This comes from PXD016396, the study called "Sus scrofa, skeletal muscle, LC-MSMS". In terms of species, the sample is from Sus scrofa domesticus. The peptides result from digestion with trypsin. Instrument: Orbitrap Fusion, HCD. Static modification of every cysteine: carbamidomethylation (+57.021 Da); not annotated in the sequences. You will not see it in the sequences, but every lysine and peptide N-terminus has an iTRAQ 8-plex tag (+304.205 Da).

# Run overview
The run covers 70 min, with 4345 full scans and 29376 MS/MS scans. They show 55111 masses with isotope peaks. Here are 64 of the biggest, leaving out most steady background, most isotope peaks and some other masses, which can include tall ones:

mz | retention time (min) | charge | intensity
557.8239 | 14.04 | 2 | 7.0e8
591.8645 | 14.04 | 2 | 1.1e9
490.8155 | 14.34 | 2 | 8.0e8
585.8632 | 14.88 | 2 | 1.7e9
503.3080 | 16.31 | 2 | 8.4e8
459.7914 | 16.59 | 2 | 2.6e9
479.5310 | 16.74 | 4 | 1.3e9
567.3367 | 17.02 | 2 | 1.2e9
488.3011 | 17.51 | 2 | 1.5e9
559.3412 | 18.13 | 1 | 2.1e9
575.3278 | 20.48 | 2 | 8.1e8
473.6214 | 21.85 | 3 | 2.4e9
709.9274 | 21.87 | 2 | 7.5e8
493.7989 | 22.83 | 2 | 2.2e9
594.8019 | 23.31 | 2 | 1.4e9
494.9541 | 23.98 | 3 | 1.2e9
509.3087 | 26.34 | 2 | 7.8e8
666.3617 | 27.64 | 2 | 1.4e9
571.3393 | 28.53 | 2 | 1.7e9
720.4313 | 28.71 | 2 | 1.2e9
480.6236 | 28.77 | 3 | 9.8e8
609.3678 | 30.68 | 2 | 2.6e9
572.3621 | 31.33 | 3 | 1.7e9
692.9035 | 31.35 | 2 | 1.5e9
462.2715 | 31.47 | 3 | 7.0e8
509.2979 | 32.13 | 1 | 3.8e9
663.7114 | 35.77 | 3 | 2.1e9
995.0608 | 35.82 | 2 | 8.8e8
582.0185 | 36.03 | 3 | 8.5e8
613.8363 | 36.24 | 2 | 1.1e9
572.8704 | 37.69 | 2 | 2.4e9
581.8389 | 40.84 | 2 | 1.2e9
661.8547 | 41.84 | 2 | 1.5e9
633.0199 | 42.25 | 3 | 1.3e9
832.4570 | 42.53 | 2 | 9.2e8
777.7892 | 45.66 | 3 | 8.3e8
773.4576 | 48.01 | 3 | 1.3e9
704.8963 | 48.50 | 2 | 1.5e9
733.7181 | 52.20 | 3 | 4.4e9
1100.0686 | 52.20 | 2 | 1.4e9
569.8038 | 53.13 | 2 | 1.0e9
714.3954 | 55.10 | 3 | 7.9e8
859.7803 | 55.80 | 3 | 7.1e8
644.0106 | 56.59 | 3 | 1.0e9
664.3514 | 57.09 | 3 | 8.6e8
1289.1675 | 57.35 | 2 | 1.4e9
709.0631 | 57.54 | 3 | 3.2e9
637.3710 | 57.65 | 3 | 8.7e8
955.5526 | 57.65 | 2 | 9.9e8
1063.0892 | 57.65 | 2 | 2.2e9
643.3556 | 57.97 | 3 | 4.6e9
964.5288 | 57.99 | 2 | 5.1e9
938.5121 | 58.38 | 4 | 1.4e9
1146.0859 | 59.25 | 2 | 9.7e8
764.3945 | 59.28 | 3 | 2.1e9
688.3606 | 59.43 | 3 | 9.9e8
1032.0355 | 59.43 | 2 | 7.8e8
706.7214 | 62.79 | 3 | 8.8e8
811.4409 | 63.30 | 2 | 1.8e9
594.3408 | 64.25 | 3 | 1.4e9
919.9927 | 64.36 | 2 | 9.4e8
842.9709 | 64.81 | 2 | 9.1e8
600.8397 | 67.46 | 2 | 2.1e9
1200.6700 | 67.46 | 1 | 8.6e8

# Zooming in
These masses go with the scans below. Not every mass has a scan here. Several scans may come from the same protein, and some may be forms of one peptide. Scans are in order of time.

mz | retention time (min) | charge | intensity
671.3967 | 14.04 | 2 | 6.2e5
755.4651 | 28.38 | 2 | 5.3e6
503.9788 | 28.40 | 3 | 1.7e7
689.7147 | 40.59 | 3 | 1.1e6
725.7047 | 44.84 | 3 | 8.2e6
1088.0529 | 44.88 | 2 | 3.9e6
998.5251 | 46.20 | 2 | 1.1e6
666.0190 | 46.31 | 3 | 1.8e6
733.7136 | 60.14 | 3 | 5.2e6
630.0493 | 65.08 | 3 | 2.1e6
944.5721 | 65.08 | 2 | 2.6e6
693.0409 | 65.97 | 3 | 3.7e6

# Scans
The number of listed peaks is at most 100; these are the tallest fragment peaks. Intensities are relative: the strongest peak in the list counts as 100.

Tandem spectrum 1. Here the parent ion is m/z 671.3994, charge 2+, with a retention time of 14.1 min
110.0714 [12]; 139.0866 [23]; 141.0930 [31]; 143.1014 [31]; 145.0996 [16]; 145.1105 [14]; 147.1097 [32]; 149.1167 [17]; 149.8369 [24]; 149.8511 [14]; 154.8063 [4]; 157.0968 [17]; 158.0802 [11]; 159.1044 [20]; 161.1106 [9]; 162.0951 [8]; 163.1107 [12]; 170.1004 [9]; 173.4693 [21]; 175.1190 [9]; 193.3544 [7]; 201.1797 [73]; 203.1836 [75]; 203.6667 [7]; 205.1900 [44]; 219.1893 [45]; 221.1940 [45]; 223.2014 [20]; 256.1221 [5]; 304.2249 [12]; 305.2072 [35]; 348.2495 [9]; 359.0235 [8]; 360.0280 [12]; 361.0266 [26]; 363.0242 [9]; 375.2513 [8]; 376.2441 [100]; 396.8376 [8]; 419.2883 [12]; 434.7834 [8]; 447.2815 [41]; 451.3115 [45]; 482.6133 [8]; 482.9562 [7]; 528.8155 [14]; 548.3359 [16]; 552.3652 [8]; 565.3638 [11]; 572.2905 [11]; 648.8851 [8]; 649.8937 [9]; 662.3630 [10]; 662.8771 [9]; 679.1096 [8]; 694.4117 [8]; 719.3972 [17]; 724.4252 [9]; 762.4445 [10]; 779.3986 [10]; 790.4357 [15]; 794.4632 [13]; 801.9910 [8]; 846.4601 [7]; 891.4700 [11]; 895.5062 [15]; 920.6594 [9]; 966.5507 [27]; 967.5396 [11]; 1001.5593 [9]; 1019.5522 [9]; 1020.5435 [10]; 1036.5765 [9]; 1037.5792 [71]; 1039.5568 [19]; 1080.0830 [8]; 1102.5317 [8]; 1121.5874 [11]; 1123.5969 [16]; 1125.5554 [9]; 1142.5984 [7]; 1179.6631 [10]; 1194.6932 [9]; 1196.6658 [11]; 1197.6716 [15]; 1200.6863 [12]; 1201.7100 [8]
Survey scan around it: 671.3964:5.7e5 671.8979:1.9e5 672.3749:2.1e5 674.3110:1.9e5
Call: AATGNATK [confident]
Matched peaks: {"y(1)": 451.31, "y(2)": 552.37, "y(5)": 794.46, "y(6)": 895.51, "y(7)": 966.55, "b(1)": 376.24, "b(2)": 447.28, "b(3)": 548.34, "b(5)": 719.40, "b(6)": 790.44, "b(7)": 891.47, "a(1)": 348.25, "a(2)": 419.29, "parent-NH3++": 662.88}

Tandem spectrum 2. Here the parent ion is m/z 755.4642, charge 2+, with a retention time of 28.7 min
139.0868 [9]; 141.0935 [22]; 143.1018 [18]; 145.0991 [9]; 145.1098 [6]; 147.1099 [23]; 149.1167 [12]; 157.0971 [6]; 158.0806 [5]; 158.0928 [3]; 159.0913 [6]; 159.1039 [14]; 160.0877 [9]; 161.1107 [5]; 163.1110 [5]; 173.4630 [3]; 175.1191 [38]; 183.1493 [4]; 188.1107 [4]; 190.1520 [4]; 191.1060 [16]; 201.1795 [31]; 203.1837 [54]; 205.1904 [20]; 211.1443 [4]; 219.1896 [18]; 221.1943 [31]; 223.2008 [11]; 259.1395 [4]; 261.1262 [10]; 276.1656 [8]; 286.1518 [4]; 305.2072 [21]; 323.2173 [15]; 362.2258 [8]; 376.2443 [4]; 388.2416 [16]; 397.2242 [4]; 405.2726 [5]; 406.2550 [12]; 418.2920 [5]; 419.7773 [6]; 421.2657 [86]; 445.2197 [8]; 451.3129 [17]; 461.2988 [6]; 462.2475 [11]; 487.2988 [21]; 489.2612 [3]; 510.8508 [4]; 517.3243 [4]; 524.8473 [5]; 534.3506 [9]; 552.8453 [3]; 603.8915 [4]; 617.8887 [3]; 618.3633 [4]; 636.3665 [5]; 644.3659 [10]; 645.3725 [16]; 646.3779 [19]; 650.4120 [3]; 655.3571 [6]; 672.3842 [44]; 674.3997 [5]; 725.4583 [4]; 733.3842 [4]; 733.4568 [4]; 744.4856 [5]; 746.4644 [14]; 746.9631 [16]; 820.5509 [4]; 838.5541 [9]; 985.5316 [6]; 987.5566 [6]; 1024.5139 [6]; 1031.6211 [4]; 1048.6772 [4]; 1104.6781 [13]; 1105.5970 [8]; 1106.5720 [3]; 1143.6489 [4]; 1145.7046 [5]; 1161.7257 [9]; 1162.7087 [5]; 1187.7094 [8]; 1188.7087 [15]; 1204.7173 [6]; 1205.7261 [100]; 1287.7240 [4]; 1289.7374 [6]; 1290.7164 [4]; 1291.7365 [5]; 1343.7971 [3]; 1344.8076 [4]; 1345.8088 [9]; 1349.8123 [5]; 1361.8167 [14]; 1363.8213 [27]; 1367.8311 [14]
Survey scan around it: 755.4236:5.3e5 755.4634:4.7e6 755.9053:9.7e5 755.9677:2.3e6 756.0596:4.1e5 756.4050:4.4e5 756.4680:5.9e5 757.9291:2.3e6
Call: TKPIWTR [fairly confident]
Matched peaks: {"y(1)": 175.12, "y(2)": 276.17, "y(3)": 462.25, "y(5)": 672.38, "y(6)": 1104.68, "y(6)++": 552.85, "b(1)": 406.26, "b(2)": 838.55, "b(4)": 1048.68, "b(4)++": 524.85, "b(5)++": 617.89, "y(1)-NH3": 158.09, "y(2)-NH3": 259.14, "y(3)-NH3": 445.22, "y(5)-NH3": 655.36, "b(2)-H2O": 820.55, "parent-H2O++": 746.46, "parent-NH3++": 746.96, "immonium W": 159.09}

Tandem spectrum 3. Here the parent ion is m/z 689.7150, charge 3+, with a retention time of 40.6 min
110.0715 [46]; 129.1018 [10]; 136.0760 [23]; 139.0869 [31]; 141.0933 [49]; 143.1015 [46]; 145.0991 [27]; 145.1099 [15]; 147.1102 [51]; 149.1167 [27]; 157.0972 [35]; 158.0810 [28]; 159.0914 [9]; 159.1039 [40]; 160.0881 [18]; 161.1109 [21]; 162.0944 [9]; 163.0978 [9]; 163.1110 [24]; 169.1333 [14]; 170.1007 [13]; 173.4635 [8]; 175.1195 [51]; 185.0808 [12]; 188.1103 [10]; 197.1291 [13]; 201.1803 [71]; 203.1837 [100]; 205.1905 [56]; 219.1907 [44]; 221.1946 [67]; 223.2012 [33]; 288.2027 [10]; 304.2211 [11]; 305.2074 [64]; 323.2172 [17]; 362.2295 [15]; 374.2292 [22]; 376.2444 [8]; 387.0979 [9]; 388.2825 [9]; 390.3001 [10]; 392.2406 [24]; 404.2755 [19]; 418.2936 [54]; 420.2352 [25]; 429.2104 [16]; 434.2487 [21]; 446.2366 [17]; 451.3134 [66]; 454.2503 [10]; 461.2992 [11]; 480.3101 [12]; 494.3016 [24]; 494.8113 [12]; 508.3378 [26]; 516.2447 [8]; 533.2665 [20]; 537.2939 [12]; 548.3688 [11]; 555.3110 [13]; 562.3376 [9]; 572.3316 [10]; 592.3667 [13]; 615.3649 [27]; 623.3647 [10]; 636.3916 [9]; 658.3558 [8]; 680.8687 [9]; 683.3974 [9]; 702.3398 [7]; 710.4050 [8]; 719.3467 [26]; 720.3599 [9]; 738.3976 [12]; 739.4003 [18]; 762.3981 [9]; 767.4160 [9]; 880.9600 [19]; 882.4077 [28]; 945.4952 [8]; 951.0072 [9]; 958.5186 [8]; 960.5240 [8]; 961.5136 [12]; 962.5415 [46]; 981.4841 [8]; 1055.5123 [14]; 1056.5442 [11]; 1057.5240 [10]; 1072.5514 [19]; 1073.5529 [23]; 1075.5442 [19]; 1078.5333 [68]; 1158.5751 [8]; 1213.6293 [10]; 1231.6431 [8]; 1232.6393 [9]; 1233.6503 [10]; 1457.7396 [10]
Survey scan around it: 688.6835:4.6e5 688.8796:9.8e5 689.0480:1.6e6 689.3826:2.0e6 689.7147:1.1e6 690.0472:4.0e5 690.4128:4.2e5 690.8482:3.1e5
Call: SYKPVYWSPSSR at M+2 [confident]
Matched peaks: {"y(1)": 175.12, "y(4)": 446.24, "y(5)": 533.27, "y(6)": 719.35, "y(7)": 882.41, "y(8)": 981.48, "y(9)": 1078.53, "b(1)": 392.24, "b(2)": 555.31, "b(3)++": 494.30, "b(5)++": 592.37, "y(4)-NH3": 429.21, "y(5)-NH3": 516.24, "b(2)-H2O": 537.29, "immonium Y": 136.08, "immonium W": 159.09}

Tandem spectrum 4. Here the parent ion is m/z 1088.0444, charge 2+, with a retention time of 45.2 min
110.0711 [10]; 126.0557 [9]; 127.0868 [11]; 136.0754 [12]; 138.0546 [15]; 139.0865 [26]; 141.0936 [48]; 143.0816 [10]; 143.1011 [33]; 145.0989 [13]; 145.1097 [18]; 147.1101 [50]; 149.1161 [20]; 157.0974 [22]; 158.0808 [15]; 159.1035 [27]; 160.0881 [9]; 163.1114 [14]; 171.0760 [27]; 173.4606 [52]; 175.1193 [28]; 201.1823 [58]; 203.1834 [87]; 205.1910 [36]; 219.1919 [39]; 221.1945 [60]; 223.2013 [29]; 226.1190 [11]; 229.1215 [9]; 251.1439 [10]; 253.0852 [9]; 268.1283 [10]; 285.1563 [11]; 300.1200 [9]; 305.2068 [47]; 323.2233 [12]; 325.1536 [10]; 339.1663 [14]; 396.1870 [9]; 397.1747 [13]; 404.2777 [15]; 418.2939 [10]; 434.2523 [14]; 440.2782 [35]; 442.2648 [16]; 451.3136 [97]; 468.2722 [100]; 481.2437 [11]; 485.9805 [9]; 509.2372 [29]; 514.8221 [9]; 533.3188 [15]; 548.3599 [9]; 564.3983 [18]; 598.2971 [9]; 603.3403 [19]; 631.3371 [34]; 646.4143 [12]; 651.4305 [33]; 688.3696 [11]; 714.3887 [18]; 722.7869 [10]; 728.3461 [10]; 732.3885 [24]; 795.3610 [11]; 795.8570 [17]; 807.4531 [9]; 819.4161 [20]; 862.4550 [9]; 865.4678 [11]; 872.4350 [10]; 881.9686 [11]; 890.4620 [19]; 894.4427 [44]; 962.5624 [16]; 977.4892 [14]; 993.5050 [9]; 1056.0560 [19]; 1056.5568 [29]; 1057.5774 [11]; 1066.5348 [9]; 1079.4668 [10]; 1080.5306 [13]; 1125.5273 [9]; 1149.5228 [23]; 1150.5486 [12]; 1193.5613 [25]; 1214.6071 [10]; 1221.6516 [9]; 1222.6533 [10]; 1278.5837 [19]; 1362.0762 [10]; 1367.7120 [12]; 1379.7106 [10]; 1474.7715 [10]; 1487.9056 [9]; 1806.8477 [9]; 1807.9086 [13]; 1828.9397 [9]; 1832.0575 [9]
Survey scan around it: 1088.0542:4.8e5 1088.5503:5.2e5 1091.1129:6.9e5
Call: YYTSASGDEM[Oxidation]VSLK [confident]
Matched peaks: {"y(1)": 451.31, "y(2)": 564.40, "y(3)": 651.43, "b(1)": 468.27, "b(2)": 631.34, "b(3)": 732.39, "b(4)": 819.42, "b(5)": 890.46, "b(6)": 977.49, "b(8)": 1149.52, "b(9)": 1278.58, "y(9)-CH4SO": 1221.65, "b(3)-H2O": 714.39, "b(5)-H2O": 872.44, "a(1)": 440.28, "a(2)": 603.34, "a(5)": 862.46, "parent-CH4SO++": 1056.06, "immonium Y": 136.08, "parent-CH4SO++ 13C": 1056.56, "y(9)-CH4SO 13C": 1222.65}

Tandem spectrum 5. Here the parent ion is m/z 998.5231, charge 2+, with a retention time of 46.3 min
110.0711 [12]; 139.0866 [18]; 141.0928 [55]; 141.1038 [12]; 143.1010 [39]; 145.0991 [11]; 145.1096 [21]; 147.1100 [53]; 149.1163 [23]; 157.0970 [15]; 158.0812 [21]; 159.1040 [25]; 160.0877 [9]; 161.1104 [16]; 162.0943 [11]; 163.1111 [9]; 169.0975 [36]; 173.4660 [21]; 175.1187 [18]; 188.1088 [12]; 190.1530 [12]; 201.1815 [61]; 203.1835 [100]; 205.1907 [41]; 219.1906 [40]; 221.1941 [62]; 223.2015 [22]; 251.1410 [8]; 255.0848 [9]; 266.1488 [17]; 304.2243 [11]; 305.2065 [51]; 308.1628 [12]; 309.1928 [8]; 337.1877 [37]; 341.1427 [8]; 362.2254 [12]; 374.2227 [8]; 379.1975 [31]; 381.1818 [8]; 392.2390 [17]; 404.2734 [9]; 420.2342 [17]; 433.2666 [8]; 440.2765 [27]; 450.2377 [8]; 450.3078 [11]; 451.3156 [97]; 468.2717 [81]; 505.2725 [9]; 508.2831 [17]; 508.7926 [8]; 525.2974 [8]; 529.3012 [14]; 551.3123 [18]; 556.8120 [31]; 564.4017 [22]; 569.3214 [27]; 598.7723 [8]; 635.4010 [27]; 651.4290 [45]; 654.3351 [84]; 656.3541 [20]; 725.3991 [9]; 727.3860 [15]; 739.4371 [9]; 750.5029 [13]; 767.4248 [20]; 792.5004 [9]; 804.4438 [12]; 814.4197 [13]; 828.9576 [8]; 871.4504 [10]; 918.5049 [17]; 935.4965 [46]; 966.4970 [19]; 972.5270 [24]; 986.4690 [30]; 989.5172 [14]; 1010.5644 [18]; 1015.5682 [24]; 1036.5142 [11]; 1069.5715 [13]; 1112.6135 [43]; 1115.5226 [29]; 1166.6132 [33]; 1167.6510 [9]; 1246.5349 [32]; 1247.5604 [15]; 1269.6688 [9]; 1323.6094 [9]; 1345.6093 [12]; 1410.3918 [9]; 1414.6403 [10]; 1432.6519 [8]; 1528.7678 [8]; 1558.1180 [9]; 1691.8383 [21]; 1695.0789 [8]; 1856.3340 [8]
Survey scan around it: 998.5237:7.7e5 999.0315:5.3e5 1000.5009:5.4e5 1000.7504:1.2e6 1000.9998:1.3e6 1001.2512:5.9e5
Relative to scan 4, this peptide measures about 179.04 Da lighter. Shared peaks include that scan's b(1), y(1), y(2) and y(3).
Call: YTSASGDEMVSLK [confident]
Matched peaks: {"y(1)": 451.32, "y(2)": 564.40, "y(3)": 651.43, "y(4)": 750.50, "y(9)": 1269.67, "y(12)": 1528.77, "b(1)": 468.27, "b(2)": 569.32, "b(3)": 656.35, "b(4)": 727.39, "b(5)": 814.42, "b(6)": 871.45, "b(7)": 986.47, "b(8)": 1115.52, "b(9)": 1246.53, "b(10)": 1345.61, "b(11)": 1432.65, "b(2)-H2O": 551.31, "b(11)-H2O": 1414.64, "a(1)": 440.28, "parent-H2O++": 989.52}

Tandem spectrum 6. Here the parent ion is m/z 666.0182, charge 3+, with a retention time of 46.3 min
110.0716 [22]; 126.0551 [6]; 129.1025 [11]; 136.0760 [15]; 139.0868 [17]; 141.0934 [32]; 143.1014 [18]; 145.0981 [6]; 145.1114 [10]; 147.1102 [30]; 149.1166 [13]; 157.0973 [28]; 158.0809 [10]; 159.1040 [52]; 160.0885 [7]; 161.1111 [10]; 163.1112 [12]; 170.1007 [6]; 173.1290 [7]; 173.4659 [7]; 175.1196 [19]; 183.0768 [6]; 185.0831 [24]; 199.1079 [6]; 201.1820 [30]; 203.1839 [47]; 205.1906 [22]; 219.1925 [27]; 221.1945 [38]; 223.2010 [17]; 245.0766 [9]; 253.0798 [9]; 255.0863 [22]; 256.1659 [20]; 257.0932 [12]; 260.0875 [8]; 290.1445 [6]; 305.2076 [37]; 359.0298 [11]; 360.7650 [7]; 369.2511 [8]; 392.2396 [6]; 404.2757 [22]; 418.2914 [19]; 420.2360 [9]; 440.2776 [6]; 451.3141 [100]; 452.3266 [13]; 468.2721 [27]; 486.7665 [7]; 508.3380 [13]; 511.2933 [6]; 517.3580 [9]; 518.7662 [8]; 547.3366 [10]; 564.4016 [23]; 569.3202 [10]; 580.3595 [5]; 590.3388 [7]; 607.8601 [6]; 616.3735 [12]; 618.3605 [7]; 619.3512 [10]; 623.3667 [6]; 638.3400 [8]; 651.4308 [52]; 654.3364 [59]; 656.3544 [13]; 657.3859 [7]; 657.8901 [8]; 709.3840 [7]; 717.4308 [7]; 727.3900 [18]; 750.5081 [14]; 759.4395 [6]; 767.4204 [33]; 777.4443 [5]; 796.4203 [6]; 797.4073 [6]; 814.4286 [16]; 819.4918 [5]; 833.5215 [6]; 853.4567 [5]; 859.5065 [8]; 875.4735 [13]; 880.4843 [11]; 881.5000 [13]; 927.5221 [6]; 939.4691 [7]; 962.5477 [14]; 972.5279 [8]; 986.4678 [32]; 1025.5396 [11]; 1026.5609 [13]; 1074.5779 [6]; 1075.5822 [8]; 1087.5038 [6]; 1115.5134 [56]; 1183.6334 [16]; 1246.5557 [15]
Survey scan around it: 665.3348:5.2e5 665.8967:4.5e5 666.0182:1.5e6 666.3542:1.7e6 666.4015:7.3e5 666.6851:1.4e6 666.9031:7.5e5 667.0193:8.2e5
The same neutral mass as scan 5, in a different charge state and at about the same time. The peaks in common include scan 5's b(5), b(7), b(8), b(9), y(1), y(2), y(3) and y(4).
Call: YTSASGDEMVSLK [confident]
Matched peaks: {"y(1)": 451.31, "y(2)": 564.40, "y(3)": 651.43, "y(4)": 750.51, "b(1)": 468.27, "b(2)": 569.32, "b(3)": 656.35, "b(4)": 727.39, "b(5)": 814.43, "b(7)": 986.47, "b(8)": 1115.51, "b(9)": 1246.56, "b(3)-H2O": 638.34, "b(4)-H2O": 709.38, "b(5)-H2O": 796.42, "a(1)": 440.28, "internal-SGD": 260.09, "immonium Y": 136.08}

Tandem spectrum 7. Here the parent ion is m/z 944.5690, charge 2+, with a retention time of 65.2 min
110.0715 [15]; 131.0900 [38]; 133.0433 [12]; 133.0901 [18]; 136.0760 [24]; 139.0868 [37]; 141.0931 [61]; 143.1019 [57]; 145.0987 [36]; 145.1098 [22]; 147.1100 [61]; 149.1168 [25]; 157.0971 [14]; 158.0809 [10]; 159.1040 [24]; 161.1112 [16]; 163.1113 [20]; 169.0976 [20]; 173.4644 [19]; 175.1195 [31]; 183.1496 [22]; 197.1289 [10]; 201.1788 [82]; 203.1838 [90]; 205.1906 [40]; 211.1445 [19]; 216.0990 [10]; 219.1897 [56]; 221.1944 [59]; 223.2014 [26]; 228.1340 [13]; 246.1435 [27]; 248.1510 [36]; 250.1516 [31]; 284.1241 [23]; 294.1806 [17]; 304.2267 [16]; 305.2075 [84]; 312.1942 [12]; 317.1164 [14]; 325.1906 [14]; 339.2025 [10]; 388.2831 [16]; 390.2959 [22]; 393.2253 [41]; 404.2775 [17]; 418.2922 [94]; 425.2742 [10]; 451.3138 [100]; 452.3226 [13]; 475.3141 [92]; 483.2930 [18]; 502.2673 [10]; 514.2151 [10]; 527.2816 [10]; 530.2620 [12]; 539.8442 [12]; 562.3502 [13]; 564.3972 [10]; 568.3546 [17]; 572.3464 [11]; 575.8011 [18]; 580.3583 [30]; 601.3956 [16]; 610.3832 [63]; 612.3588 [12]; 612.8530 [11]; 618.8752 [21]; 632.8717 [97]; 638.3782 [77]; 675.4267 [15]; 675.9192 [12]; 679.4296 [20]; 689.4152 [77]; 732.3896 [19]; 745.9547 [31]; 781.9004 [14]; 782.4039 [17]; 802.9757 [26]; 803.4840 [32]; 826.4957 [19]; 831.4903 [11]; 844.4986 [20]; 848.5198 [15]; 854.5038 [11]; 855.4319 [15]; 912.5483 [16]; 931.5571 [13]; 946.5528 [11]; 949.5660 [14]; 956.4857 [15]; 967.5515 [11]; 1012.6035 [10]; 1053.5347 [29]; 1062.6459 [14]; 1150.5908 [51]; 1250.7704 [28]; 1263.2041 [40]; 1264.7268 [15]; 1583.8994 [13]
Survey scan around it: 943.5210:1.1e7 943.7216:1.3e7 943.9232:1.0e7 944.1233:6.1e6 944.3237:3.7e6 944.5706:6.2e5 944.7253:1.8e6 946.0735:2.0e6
Call: IGYPITLFVEK [confident]
Matched peaks: {"y(1)": 451.31, "y(2)": 580.36, "y(3)": 679.43, "y(4)": 826.50, "y(8)": 1250.77, "b(1)": 418.29, "b(2)": 475.31, "b(3)": 638.38, "b(5)": 848.52, "b(6)": 949.57, "b(7)": 1062.65, "y(2)-H2O": 562.35, "y(7)-H2O++": 568.35, "b(6)-H2O": 931.56, "a(1)": 390.30, "a(3)": 610.38, "internal-PITL": 425.27, "internal-PITLF": 572.35, "immonium Y": 136.08}

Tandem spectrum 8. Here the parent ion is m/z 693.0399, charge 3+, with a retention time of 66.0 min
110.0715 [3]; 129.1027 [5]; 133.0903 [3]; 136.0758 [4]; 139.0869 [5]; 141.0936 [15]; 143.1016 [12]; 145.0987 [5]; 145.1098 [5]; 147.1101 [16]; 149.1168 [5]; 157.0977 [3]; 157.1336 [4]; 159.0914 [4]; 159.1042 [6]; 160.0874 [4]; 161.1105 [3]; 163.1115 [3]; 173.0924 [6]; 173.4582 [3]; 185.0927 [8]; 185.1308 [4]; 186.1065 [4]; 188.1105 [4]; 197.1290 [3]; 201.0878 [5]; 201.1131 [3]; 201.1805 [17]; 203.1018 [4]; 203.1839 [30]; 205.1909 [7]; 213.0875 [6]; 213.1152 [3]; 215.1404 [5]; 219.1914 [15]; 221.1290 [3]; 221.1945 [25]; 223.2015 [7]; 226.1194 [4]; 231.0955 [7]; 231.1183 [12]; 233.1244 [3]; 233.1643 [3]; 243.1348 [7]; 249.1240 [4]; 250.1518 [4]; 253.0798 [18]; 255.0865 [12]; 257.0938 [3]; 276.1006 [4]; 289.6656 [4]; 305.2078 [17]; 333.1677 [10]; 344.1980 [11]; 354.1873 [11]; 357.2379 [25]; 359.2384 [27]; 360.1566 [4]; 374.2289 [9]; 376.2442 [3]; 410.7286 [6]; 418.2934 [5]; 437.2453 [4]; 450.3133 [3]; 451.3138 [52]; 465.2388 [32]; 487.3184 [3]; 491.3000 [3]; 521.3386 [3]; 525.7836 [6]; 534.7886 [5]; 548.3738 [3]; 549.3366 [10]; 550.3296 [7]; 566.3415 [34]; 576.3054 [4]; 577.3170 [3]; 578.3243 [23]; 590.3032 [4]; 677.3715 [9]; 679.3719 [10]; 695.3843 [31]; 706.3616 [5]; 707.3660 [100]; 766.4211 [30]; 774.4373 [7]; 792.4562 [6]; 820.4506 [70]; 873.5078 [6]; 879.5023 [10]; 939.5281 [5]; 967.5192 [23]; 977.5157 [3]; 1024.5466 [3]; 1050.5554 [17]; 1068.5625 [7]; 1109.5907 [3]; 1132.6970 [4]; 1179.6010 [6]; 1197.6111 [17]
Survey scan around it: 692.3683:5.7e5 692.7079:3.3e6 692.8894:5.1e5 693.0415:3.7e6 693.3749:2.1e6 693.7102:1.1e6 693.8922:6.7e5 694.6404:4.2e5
Call: CLELFTELAEDK at M+1 [confident]
Matched peaks: {"y(1)": 451.31, "y(2)": 566.34, "y(3)": 695.38, "y(4)": 766.42, "y(5)": 879.50, "y(7)": 1109.59, "b(1)": 465.24, "b(2)": 578.32, "b(3)": 707.37, "b(4)": 820.45, "b(5)": 967.52, "b(6)": 1068.56, "b(7)": 1197.61, "y(3)-H2O": 677.37, "b(6)-H2O": 1050.56, "b(7)-H2O": 1179.60, "a(1)": 437.25, "a(2)": 550.33, "a(3)": 679.37, "a(4)": 792.46, "a(5)": 939.53, "internal-AE-CO": 173.09, "internal-AE": 201.09, "internal-TE-CO": 203.10, "internal-TE-H2O": 213.09, "internal-FT-CO": 221.13, "internal-TE": 231.10, "internal-LE": 243.13, "internal-FT": 249.12}

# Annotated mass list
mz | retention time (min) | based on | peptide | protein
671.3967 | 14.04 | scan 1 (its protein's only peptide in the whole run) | AATGNATK | Mitochondrial proton/calcium exchanger protein (A0A4X1T0Y5) (rests on one peptide)
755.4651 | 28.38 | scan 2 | TKPIWTR | HSP90AA1
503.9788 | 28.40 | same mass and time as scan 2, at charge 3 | TKPIWTR | HSP90AA1
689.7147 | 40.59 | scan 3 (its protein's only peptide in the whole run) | SYKPVYWSPSSR at M+2 | IARS2 (rests on one peptide)
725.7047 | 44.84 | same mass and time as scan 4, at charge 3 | YYTSASGDEM[Oxidation]VSLK | HSP90AA1
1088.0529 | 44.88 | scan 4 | YYTSASGDEM[Oxidation]VSLK | HSP90AA1
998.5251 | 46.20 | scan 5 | YTSASGDEMVSLK | HSP90AA1
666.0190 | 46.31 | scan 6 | YTSASGDEMVSLK | HSP90AA1
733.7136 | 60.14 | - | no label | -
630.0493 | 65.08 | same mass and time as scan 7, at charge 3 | IGYPITLFVEK | HSP90AA1
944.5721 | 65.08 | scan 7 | IGYPITLFVEK | HSP90AA1
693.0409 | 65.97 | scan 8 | CLELFTELAEDK at M+1 | HSP90AA1

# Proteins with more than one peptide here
- Scans 2, 4, 5, 6, 7 and 8: 5 peptides of Heat shock protein HSP 90-alpha (HSP90AA1, O02705). These scans cover residues 214-224, 294-300, 421-432 and 466-479 of its 733 residues.